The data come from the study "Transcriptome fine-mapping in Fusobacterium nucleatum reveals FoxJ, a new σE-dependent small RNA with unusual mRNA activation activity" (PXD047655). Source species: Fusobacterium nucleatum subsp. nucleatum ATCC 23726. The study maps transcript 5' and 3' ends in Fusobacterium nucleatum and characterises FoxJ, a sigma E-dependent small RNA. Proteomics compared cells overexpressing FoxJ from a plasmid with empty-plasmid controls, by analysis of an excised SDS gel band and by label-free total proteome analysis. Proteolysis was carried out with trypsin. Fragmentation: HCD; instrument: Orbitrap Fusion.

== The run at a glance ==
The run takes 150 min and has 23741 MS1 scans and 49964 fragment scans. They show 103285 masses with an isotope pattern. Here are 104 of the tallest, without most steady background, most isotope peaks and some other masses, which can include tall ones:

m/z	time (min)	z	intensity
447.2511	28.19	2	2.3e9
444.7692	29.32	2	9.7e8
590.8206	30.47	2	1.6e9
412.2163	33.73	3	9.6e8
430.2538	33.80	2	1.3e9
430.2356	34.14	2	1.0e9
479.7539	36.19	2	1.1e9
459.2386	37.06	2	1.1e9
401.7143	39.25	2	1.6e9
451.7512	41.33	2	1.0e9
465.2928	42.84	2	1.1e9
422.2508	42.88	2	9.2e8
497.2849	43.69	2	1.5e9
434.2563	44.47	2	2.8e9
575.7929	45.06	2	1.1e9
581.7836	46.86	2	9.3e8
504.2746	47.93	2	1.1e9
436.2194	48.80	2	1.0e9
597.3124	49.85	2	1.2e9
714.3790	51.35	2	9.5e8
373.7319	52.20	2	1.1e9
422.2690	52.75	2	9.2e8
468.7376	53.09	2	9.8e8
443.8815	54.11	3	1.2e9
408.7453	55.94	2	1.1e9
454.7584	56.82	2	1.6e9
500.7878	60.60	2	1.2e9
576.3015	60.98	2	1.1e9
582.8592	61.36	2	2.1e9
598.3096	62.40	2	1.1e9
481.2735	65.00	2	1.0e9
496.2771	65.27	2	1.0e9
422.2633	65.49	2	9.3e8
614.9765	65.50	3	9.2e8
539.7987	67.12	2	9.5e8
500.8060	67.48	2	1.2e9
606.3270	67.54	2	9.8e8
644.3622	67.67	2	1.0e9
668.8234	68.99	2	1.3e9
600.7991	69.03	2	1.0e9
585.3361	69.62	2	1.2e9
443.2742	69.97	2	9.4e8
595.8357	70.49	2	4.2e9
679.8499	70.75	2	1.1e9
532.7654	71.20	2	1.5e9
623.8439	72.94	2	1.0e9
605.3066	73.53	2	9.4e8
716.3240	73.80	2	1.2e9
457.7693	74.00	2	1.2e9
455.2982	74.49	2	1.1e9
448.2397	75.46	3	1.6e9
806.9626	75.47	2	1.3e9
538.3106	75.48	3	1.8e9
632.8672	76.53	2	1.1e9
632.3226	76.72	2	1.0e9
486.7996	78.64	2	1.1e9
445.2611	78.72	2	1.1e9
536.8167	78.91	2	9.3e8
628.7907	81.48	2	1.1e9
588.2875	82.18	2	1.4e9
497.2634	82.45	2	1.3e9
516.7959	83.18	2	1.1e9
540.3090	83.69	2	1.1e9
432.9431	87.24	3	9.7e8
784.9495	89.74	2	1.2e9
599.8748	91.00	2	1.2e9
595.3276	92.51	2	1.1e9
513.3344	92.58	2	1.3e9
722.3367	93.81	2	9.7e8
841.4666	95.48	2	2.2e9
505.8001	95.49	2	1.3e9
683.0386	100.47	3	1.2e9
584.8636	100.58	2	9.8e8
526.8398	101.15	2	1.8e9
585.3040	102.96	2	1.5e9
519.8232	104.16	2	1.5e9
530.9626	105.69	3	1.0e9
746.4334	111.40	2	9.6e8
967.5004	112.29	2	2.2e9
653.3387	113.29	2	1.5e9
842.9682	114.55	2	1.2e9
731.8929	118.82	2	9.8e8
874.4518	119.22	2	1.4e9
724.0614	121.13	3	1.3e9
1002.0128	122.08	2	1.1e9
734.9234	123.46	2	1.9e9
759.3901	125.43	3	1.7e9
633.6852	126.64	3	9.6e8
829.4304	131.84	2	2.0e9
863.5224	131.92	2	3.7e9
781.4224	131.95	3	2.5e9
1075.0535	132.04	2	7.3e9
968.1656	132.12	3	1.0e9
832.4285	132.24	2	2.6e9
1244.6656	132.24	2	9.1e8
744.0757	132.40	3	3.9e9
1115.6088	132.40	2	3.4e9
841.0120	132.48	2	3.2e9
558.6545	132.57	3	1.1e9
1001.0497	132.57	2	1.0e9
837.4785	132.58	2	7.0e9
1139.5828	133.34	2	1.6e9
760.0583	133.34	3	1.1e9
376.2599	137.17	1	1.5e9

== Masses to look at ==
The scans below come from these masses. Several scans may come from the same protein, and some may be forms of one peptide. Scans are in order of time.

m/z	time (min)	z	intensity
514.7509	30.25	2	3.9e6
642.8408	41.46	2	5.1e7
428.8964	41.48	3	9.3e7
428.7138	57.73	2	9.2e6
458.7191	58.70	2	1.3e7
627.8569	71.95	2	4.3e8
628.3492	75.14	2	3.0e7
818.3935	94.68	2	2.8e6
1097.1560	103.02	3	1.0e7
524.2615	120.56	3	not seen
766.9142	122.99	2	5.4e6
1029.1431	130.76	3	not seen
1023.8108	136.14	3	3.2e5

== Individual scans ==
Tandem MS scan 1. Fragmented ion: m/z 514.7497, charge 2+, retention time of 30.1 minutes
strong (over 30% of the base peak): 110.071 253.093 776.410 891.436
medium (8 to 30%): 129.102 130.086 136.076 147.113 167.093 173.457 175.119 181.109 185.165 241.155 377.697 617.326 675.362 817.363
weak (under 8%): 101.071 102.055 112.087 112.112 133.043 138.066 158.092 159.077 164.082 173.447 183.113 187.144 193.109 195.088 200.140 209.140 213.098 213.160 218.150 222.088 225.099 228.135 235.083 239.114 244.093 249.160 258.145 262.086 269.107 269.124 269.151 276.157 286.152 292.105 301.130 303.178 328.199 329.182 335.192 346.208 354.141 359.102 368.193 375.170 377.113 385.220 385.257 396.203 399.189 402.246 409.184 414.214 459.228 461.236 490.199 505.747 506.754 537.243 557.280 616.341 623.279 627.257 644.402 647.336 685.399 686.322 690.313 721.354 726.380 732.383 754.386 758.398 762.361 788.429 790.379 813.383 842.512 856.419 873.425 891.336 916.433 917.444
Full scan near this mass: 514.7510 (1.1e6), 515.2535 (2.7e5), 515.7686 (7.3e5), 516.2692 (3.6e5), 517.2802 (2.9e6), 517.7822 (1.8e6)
Peptide: HDTC(+57.02)IVQR
Match probability: 0.99
Explained peaks: immonium Q = 101.071 | immonium H = 110.071 | immonium R-NH3 = 112.087 | immonium C(cam) = 133.043 | y1-NH3 = 158.092 | y1 = 175.119 | int(IV-CO) = 185.165 | int(VQ-CO) = 200.140 | int(IV) = 213.160 | a2 = 225.099 | int(VQ) = 228.135 | b2-H2O = 235.083 | b2 = 253.093 | int(TC(+57.02)) = 262.086 | y2-NH3 = 286.152 | y2 = 303.178 | b3 = 354.141 | int(DTC(+57.02)-H2O) = 359.102 | int(TC(+57.02)I) = 375.170 | int(DTC(+57.02)) = 377.113 | y3-NH3 = 385.220 | y3 = 402.246 | int(DTC(+57.02)I) = 490.199 | prec-H2O++ = 505.747 | b5 = 627.257 | y5 = 675.362 | y6-H2O = 758.398 | y6 = 776.410 | y7-H2O = 873.425 | y7 = 891.436

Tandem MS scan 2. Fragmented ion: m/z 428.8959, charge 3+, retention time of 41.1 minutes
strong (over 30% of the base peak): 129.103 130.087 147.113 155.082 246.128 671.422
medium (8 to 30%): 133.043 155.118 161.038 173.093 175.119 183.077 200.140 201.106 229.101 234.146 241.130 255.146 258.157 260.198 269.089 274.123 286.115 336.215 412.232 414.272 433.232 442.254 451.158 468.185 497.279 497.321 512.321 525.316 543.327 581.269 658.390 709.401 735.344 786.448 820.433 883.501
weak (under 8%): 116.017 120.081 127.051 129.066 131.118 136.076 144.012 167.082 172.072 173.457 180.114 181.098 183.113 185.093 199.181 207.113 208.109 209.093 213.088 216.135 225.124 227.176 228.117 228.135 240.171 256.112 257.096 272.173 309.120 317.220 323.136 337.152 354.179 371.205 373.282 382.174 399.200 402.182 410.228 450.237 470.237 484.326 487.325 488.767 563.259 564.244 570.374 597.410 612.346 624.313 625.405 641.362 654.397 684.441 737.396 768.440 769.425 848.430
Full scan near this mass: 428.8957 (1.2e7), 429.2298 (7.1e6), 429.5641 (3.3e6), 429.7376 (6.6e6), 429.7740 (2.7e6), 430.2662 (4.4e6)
Peptide: C(+57.02)LQPDTRPGIK
Match probability: 0.99
Explained peaks: y1-H2O = 129.103 | y1-NH3 = 130.087 | a1 = 133.043 | y1 = 147.113 | a2 = 246.128 | b2-H2O = 256.112 | y2 = 260.198 | b2 = 274.123 | y3 = 317.220 | y6++ = 336.215 | b3 = 402.182 | int(TRPG) = 412.232 | y4 = 414.272 | y8++ = 442.254 | int(PDTR) = 470.237 | y9-H2O++ = 497.279 | y5 = 570.374 | int(PDTRPG) = 624.313 | y6-NH3 = 654.397 | y6 = 671.422 | y7-H2O = 768.440 | y7-NH3 = 769.425 | y7 = 786.448 | y8 = 883.501

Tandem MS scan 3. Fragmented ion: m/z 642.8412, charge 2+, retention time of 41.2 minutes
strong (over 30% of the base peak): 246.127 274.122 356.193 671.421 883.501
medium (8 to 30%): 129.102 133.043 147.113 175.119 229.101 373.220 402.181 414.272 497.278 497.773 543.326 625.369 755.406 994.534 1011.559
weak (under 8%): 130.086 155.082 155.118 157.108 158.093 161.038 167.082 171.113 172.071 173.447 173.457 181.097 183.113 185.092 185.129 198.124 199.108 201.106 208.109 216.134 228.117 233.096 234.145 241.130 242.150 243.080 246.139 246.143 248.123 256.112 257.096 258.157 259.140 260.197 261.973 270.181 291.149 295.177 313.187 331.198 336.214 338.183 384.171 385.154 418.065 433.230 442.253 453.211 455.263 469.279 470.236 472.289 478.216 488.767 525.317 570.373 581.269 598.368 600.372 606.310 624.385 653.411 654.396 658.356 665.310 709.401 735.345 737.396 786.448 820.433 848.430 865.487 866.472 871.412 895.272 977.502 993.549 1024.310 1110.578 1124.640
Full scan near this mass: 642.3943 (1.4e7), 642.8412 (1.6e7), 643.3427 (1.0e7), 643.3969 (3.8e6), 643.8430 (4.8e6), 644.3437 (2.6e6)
Same neutral mass as scan 2, in a different charge state and at about the same time. The peaks in common include scan 2's y2, y4, y5, y6, y6++, y7, y8 and y8++.
Peptide: C(+57.02)LQPDTRPGIK
Match probability: 0.99
Explained peaks: y1-H2O = 129.102 | y1-NH3 = 130.086 | a1 = 133.043 | y1 = 147.113 | int(PG) = 155.082 | int(GI) = 171.113 | int(LQ) = 242.150 | a2 = 246.127 | b2-H2O = 256.112 | int(TR) = 258.157 | y2 = 260.197 | b2 = 274.122 | y6++ = 336.214 | b3-H2O = 384.171 | b3-NH3 = 385.154 | b3 = 402.181 | y4 = 414.272 | y8++ = 442.253 | int(PDTR) = 470.236 | y9-H2O++ = 497.278 | y9-NH3++ = 497.773 | y5 = 570.373 | y6-H2O = 653.411 | y6-NH3 = 654.396 | y6 = 671.421 | y7 = 786.448 | y8-H2O = 865.487 | y8-NH3 = 866.472 | b7 = 871.412 | y8 = 883.501 | y9-H2O = 993.549 | y9-NH3 = 994.534 | y9 = 1011.559 | y10 = 1124.640

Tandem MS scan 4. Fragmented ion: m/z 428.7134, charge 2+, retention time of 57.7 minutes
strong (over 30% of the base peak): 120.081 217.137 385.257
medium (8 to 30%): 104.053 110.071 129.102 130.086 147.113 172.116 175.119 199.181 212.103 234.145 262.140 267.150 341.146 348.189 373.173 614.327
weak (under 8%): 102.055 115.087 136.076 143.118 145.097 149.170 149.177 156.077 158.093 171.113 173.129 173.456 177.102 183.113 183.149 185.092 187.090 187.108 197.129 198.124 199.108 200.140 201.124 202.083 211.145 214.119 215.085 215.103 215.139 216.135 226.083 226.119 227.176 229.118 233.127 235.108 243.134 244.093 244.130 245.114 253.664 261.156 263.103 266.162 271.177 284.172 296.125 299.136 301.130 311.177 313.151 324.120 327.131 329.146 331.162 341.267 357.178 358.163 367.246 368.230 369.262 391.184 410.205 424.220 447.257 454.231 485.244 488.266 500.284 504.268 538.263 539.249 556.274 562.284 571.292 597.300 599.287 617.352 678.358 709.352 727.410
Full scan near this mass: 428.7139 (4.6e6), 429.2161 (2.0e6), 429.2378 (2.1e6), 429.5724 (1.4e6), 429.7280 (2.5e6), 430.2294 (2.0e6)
Peptide: FFDVNSK
Match probability: 0.99
Explained peaks: immonium F = 120.081 | y1-H2O = 129.102 | y1-NH3 = 130.086 | y1 = 147.113 | y2-H2O = 216.135 | y2 = 234.145 | a2 = 267.150 | int(DVN) = 329.146 | y3-NH3 = 331.162 | y3 = 348.189 | y4 = 447.257 | y5 = 562.284 | y6 = 709.352
Further peaks fit a co-eluting peptide: KSPNEILLEDK, charge 3, m/z 429.24; its peaks: y2 = 262.140 | y3 = 391.184 | y4 = 504.268 | b5 = 556.274 | y5 = 617.352

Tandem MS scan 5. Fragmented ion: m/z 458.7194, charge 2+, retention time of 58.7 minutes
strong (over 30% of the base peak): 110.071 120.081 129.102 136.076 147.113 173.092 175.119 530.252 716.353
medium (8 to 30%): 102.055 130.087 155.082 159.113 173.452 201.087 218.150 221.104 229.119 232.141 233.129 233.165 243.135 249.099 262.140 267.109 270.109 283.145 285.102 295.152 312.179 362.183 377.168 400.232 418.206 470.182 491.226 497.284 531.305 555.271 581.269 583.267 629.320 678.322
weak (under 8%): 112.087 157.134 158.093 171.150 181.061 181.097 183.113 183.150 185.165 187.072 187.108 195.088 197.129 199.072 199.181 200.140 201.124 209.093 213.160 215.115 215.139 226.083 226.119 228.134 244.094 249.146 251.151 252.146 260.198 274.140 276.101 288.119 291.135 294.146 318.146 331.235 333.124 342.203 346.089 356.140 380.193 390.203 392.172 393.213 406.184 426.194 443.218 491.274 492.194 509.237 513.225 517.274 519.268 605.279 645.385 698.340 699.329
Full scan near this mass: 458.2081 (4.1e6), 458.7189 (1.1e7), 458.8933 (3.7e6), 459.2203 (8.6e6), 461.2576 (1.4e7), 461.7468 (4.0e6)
Peptide: AESVSMHR
Match probability: 0.99
Explained peaks: immonium E = 102.055 | immonium H = 110.071 | immonium R-NH3 = 112.087 | y1-NH3 = 158.093 | a2 = 173.092 | y1 = 175.119 | b2 = 201.087 | b3-H2O = 270.109 | int(SVS) = 274.140 | b3 = 288.119 | y2-NH3 = 295.152 | y2 = 312.179 | int(VSM) = 318.146 | int(SMH) = 356.140 | y3-NH3 = 426.194 | y3 = 443.218 | y4-NH3 = 513.225 | y4 = 530.252 | y5 = 629.320 | y6-H2O = 698.340 | y6-NH3 = 699.329 | y6 = 716.353

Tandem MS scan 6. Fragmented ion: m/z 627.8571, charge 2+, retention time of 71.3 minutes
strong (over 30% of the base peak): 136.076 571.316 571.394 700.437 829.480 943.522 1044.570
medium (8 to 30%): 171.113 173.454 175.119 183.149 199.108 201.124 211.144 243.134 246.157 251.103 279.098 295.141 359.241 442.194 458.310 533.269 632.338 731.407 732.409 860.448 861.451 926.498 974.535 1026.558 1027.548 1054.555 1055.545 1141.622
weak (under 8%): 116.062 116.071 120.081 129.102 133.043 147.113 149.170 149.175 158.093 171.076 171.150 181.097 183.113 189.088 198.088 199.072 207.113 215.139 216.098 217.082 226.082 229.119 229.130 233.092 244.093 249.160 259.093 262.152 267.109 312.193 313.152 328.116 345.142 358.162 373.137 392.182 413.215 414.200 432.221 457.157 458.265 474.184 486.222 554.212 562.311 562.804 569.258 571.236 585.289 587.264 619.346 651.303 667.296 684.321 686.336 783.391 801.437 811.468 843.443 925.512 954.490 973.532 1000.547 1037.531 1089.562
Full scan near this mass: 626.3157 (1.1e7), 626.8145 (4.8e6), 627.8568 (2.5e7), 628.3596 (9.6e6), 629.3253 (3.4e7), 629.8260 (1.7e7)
Peptide: IPTNEELVIAR
Match probability: 0.99
Explained peaks: y1-NH3 = 158.093 | int(PT-CO) = 171.113 | y1 = 175.119 | int(PT-H2O) = 181.097 | a2 = 183.149 | int(TN-H2O) = 198.088 | int(PT) = 199.108 | b2 = 211.144 | int(EL-CO) = 215.139 | int(TN) = 216.098 | int(NE-H2O) = 226.082 | y2-NH3 = 229.130 | int(EL) = 243.134 | int(NE) = 244.093 | y2 = 246.157 | int(EE) = 259.093 | int(PTN-H2O) = 295.141 | b3 = 312.193 | int(PTN) = 313.152 | int(TNE) = 345.142 | y3 = 359.241 | int(NEE) = 373.137 | int(PTNE) = 442.194 | y4 = 458.310 | int(TNEE) = 474.184 | int(NEEL) = 486.222 | y10-H2O++ = 562.311 | y10-NH3++ = 562.804 | int(PTNEE) = 571.236 | y10++ = 571.316 | y5 = 571.394 | prec-NH3++ = 619.346 | b6-NH3 = 667.296 | b6 = 684.321 | y6 = 700.437 | y7-H2O = 811.468 | y7 = 829.480 | y8-H2O = 925.512 | y8-NH3 = 926.498 | y8 = 943.522 | y9-H2O = 1026.558 | y9-NH3 = 1027.548 | y9 = 1044.570 | y10 = 1141.622
Further peaks fit a co-eluting peptide: YDLEVVTQER, charge 2, m/z 626.32; its peaks: b2 = 279.098 | b3 = 392.182 | y3 = 432.221 | y4 = 533.269 | y5 = 632.338 | y6 = 731.407 | y7 = 860.448 | y8 = 973.532

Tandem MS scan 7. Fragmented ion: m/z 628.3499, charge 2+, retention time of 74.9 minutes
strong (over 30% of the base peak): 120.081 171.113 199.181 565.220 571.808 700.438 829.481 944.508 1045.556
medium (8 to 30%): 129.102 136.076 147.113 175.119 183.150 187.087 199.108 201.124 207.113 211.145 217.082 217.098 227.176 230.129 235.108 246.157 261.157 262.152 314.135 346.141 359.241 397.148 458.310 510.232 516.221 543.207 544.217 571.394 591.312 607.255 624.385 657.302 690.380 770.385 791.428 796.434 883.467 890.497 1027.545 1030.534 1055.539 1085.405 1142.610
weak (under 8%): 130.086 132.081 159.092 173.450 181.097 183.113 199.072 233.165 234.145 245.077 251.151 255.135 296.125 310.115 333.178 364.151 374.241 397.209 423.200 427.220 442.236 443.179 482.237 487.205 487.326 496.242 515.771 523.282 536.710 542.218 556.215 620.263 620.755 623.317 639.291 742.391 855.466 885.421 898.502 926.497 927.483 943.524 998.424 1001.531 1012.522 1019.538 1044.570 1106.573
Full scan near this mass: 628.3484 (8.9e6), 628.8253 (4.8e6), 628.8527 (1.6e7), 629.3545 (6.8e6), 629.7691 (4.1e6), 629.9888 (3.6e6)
Compared with scan 6, the neutral mass is about 0.99 Da heavier. Shared peaks include that scan's b2, y1, y2, y3, y4, y5, y6 and y7. Moved by the same mass, divided by the ion's charge: that scan's y8 to 944.508, y9 to 1045.556, y10 to 1142.610, y10++ to 571.808.
Peptide: IPTN(+0.98)EELVIAR
Match probability: 0.99
Explained peaks: y1 = 175.119 | a2 = 183.150 | b2 = 211.145 | y2 = 246.157 | int(PTN(+0.98)-H2O) = 296.125 | int(PTN(+0.98)) = 314.135 | y3 = 359.241 | b4 = 427.220 | int(PTN(+0.98)E) = 443.179 | y4 = 458.310 | int(N(+0.98)EEL) = 487.205 | y9++ = 523.282 | y5 = 571.394 | y10++ = 571.808 | y6 = 700.438 | y7 = 829.481 | y8-H2O = 926.497 | y8-NH3 = 927.483 | y8 = 944.508 | y9-H2O = 1027.545 | y9 = 1045.556 | y10 = 1142.610

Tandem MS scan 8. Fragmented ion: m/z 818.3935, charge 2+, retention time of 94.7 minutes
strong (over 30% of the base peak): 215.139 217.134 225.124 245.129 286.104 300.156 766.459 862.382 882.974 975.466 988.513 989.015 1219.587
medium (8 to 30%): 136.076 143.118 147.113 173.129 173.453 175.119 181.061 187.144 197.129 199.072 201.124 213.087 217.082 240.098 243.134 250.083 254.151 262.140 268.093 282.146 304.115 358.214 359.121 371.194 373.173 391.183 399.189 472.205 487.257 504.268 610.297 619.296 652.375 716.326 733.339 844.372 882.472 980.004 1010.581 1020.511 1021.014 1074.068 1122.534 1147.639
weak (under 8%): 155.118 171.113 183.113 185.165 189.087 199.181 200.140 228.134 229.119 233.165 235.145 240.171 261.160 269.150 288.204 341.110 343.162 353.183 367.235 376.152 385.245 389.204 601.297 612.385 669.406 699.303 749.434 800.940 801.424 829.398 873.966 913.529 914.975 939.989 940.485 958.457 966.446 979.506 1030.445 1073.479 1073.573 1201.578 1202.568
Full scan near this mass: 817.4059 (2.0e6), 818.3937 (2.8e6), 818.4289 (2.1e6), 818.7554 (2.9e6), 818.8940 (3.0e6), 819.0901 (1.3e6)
Peptide: ESSLPFIENDLEDK
Match probability: 0.99
Explained peaks: y1 = 147.113 | a2 = 189.087 | b2-H2O = 199.072 | b2 = 217.082 | y2 = 262.140 | b3-H2O = 286.104 | b3 = 304.115 | int(END-H2O) = 341.110 | int(NDL) = 343.162 | int(LPF) = 358.214 | int(END) = 359.121 | y3-H2O = 373.173 | y3 = 391.183 | b4-H2O = 399.189 | int(IEND) = 472.205 | int(PFIE) = 487.257 | y4 = 504.268 | y10-H2O++ = 601.297 | y10++ = 610.297 | y5 = 619.296 | int(PFIEND) = 716.326 | y6 = 733.339 | y7-H2O = 844.372 | y7 = 862.382 | y8 = 975.466 | y9 = 1122.534 | y10-H2O = 1201.578 | y10-NH3 = 1202.568 | y10 = 1219.587
Further peaks fit a co-eluting peptide: ELGIPDYM(+15.99)VDRHPFPGPGLGIR, charge 3, m/z 818.09; its peaks: y1 = 175.119 | b2 = 243.134 | y2 = 288.204 | b3 = 300.156 | y6 = 612.385 | y7 = 669.406 | y8 = 766.459 | y9 = 913.529 | y10 = 1010.581 | y11 = 1147.639

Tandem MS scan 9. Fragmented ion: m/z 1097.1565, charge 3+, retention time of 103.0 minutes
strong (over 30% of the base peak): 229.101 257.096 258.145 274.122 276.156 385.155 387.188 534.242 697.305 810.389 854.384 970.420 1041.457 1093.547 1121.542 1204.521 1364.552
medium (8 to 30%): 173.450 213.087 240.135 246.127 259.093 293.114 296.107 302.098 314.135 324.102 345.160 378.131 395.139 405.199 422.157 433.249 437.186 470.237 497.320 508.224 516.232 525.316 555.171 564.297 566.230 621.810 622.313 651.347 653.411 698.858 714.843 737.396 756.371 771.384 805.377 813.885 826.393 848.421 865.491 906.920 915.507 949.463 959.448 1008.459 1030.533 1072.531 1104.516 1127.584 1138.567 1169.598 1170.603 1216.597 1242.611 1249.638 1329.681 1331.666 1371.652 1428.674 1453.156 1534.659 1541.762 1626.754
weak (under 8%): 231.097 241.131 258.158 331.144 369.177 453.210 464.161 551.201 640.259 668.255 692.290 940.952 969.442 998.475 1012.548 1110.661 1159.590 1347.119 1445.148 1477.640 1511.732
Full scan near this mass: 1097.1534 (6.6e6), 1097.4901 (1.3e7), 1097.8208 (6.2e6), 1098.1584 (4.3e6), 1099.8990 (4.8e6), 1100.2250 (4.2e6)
Peptide: C(+39.99)LQPDTRPGIKFDDEGIC(+57.02)YAC(+57.02)LYEEEK
Match probability: 0.75
Explained peaks: int(PD) = 213.087 | a2 = 229.101 | int(EE-CO) = 231.097 | int(IC(+57.02)-CO) = 246.127 | b2 = 257.096 | y2-H2O = 258.145 | int(TR) = 258.158 | int(EE) = 259.093 | int(IC(+57.02)) = 274.122 | y2 = 276.156 | int(YE) = 293.114 | int(C(+57.02)Y-CO) = 296.107 | int(DEG) = 302.098 | int(PDT) = 314.135 | int(C(+57.02)Y) = 324.102 | int(GIC(+57.02)) = 331.144 | int(AC(+57.02)L) = 345.160 | int(FDD) = 378.131 | b3 = 385.155 | y3-H2O = 387.188 | int(C(+57.02)YA) = 395.139 | y3 = 405.199 | int(YEE) = 422.157 | int(IC(+57.02)Y) = 437.186 | int(PDTR) = 470.237 | int(IC(+57.02)YA) = 508.224 | y4-H2O = 516.232 | y4 = 534.242 | int(YEEE) = 551.201 | int(C(+57.02)YAC(+57.02)) = 555.171 | int(C(+57.02)LYE) = 566.230 | y5 = 697.305 | b12++ = 698.858 | b13++ = 756.371 | b14-NH3++ = 805.377 | y6 = 810.389 | b14++ = 813.885 | a7 = 826.393 | b7 = 854.384 | b16++ = 906.920 | y7 = 970.420 | b9 = 1008.459 | y8 = 1041.457 | a10 = 1093.547 | b10-NH3 = 1104.516 | b10 = 1121.542 | y9 = 1204.521 | b11 = 1249.638 | y22++ = 1347.119 | y10 = 1364.552 | y24++ = 1453.156 | y11 = 1477.640 | b13 = 1511.732 | y12 = 1534.659 | b14 = 1626.754

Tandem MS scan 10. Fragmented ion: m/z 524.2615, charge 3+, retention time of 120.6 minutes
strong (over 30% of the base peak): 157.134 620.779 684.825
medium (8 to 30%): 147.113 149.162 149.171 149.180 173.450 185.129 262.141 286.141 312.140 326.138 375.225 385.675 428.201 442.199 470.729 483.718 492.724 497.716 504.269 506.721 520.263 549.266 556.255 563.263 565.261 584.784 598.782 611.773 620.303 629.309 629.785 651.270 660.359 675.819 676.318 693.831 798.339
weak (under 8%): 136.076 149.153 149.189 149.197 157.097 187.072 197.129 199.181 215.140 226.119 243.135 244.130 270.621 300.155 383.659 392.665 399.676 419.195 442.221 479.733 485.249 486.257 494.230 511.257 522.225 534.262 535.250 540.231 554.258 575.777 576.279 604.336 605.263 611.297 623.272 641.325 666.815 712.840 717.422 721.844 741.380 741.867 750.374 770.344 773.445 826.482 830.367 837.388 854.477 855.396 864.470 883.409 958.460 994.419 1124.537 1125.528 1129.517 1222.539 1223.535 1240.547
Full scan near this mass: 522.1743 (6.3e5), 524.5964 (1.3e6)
Peptide: ALEGLEFLGVELDK with a calcium ion in place of two protons (+37.947 Da); the site is not settled
Match probability: 0.90
Explained peaks: y1 = 147.113 | a2 = 157.134 | b2 = 185.129 | y2-H2O = 244.130 | y2 = 262.141 | int(GVE) = 286.141 | int(LEG) = 300.155 | y3 = 375.225 | y4-H2O = 486.257 | y4 = 504.269 | y9-H2O++ = 535.250 | y11-H2O++ = 620.303 | a6 = 623.272 | y11++ = 629.309 | b6 = 651.270 | y6 = 660.359 | y12-H2O++ = 684.825 | y12++ = 693.831 | y13++ = 750.374 | a7 = 770.344 | y7 = 773.445 | b7 = 798.339

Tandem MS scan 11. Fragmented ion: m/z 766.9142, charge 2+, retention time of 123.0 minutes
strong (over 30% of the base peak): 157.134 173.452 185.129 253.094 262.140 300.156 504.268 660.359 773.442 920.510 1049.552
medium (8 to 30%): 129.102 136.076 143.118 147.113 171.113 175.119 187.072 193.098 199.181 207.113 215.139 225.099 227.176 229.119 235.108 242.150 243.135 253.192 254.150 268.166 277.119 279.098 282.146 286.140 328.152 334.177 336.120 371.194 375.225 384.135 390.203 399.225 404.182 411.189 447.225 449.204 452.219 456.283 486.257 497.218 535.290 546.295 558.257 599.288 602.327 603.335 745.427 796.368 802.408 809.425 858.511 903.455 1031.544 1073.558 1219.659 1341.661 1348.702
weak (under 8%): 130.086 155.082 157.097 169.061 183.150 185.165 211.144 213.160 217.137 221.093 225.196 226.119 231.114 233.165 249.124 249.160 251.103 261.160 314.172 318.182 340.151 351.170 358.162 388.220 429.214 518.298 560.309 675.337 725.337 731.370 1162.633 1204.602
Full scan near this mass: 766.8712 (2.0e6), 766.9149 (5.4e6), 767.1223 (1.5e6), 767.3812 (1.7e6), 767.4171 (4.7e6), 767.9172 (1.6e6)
Compared with scan 10, this peptide measures about 37.95 Da lighter. The peaks in common include that scan's b2, y1, y2, y3, y4, y6 and y7.
Peptide: ALEGLEFLGVELDK
Match probability: 0.99
Explained peaks: y1-H2O = 129.102 | y1-NH3 = 130.086 | y1 = 147.113 | a2 = 157.134 | b2 = 185.129 | y2 = 262.140 | int(LEG-H2O) = 282.146 | int(GVE) = 286.140 | int(LEG) = 300.156 | b3 = 314.172 | int(FLG) = 318.182 | int(ELD-H2O) = 340.151 | int(ELD) = 358.162 | b4 = 371.194 | y3 = 375.225 | int(LEF) = 390.203 | int(LGVE) = 399.225 | int(GLEF) = 447.225 | y4-H2O = 486.257 | y4 = 504.268 | y5 = 603.335 | y6 = 660.359 | y7 = 773.442 | y8 = 920.510 | y9-H2O = 1031.544 | y9 = 1049.552 | y10 = 1162.633 | y11 = 1219.659 | y12 = 1348.702

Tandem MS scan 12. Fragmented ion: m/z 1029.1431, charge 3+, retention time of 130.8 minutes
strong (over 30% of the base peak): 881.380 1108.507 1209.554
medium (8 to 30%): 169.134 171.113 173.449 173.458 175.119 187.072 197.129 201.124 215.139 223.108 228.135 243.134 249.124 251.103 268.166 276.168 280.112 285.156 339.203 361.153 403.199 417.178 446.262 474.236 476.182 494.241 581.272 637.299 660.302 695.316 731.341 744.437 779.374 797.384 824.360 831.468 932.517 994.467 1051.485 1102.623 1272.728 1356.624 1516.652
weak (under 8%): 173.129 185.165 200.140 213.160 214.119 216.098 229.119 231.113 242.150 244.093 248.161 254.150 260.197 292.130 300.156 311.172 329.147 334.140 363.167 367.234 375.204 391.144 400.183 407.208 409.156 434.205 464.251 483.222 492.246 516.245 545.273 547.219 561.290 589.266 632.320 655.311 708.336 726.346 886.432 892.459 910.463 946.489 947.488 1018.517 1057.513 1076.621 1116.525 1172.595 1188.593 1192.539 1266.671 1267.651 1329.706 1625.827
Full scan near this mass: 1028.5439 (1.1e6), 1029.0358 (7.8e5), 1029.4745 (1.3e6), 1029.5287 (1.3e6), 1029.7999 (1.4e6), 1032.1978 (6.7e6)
Peptide: SYIGAYAAIM(+15.99)GGVDAIC(+57.02)FTGGIGENSSMTR
Match probability: 0.99
Explained peaks: int(IG) = 171.113 | y1 = 175.119 | int(DA) = 187.072 | int(GGV) = 214.119 | int(TGG) = 216.098 | a2 = 223.108 | int(GGI) = 228.135 | int(FT-H2O) = 231.113 | int(IGA) = 242.150 | int(EN) = 244.093 | int(FT) = 249.124 | b2 = 251.103 | y2 = 276.168 | int(GGIG) = 285.156 | int(GAY) = 292.130 | int(DAI) = 300.156 | int(GGVD) = 329.147 | int(M(+15.99)GGV) = 361.153 | int(GAYA) = 363.167 | int(C(+57.02)FT-H2O) = 391.144 | b4-H2O = 403.199 | y3 = 407.208 | int(C(+57.02)FT) = 409.156 | a5 = 464.251 | b5-H2O = 474.236 | b5 = 492.246 | y4 = 494.241 | y5 = 581.272 | b6-H2O = 637.299 | b6 = 655.311 | y6 = 695.316 | b7-H2O = 708.336 | b7 = 726.346 | b8-H2O = 779.374 | b8 = 797.384 | y7 = 824.360 | y8 = 881.380 | b9-H2O = 892.459 | b9 = 910.463 | y9 = 994.467 | y10 = 1051.485 | b10 = 1057.513 | y11 = 1108.507 | y12-NH3 = 1192.539 | y12 = 1209.554 | y13 = 1356.624 | y14 = 1516.652

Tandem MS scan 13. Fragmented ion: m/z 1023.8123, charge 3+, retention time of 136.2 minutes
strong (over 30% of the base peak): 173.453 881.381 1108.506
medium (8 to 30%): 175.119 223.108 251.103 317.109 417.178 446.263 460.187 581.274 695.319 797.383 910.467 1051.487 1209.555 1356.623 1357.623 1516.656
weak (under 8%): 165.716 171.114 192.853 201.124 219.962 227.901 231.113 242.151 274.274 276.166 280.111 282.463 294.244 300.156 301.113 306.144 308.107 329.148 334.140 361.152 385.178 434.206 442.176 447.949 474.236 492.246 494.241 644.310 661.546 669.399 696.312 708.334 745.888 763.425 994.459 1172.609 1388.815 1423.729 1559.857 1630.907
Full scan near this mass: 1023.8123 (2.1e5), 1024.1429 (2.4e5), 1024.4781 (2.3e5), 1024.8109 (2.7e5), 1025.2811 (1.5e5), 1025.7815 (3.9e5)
Compared with scan 12, the neutral mass is about 15.99 Da lighter. Shared peaks include that scan's y6, y8, y9, y10, y11, y12, y13 and y14.
Peptide: SYIGAYAAIMGGVDAIC(+57.02)FTGGIGENSSMTR
Match probability: 0.99
Explained peaks: int(IG) = 171.114 | y1 = 175.119 | a2 = 223.108 | int(IGA) = 242.151 | b2 = 251.103 | y2 = 276.166 | int(C(+57.02)F-CO) = 280.111 | int(DAI) = 300.156 | int(GEN) = 301.113 | int(AYA) = 306.144 | int(C(+57.02)F) = 308.107 | int(GGVD) = 329.148 | int(DAIC(+57.02)) = 460.187 | b5-H2O = 474.236 | b5 = 492.246 | y4 = 494.241 | y5 = 581.274 | y6 = 695.319 | b7-H2O = 708.334 | b8 = 797.383 | y8 = 881.381 | b9 = 910.467 | y9 = 994.459 | y10 = 1051.487 | y11 = 1108.506 | y12 = 1209.555 | y13 = 1356.623 | y13 iso1 = 1357.623 | y14 = 1516.656

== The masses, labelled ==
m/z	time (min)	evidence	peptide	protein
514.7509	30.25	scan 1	HDTC(+57.02)IVQR	aroC
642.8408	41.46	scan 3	C(+57.02)LQPDTRPGIK	N-acetyl sugar amidotransferase (D5RFF6)
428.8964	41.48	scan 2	C(+57.02)LQPDTRPGIK	N-acetyl sugar amidotransferase (D5RFF6)
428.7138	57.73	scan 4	FFDVNSK	Uncharacterized protein (D5RE57)
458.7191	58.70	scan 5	AESVSMHR	ackA
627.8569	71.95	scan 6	IPTNEELVIAR	ackA
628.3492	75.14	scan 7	IPTN(+0.98)EELVIAR	ackA
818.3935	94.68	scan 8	ESSLPFIENDLEDK	aroC
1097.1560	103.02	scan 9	C(+39.99)LQPDTRPGIKFDDEGIC(+57.02)YAC(+57.02)LYEEEK (uncertain)	N-acetyl sugar amidotransferase (D5RFF6), if the peptide is right
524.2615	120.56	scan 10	ALEGLEFLGVELDK with a calcium ion in place of two protons (+37.947 Da); the site is not settled	ackA
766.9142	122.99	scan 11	ALEGLEFLGVELDK	ackA
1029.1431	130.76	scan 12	SYIGAYAAIM(+15.99)GGVDAIC(+57.02)FTGGIGENSSMTR	ackA
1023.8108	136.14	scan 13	SYIGAYAAIMGGVDAIC(+57.02)FTGGIGENSSMTR	ackA

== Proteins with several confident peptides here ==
- Scans 1 and 8: 2 peptides of Chorismate synthase (aroC, D5REH4). These scans cover residues 182-195 and 332-339 of its 357 residues.
- Scans 5, 6, 7, 10, 11, 12 and 13: 4 peptides of Acetate kinase (ackA, Q8RED7). These scans cover residues 301-308, 311-340, 343-356 and 381-391 of its 398 residues.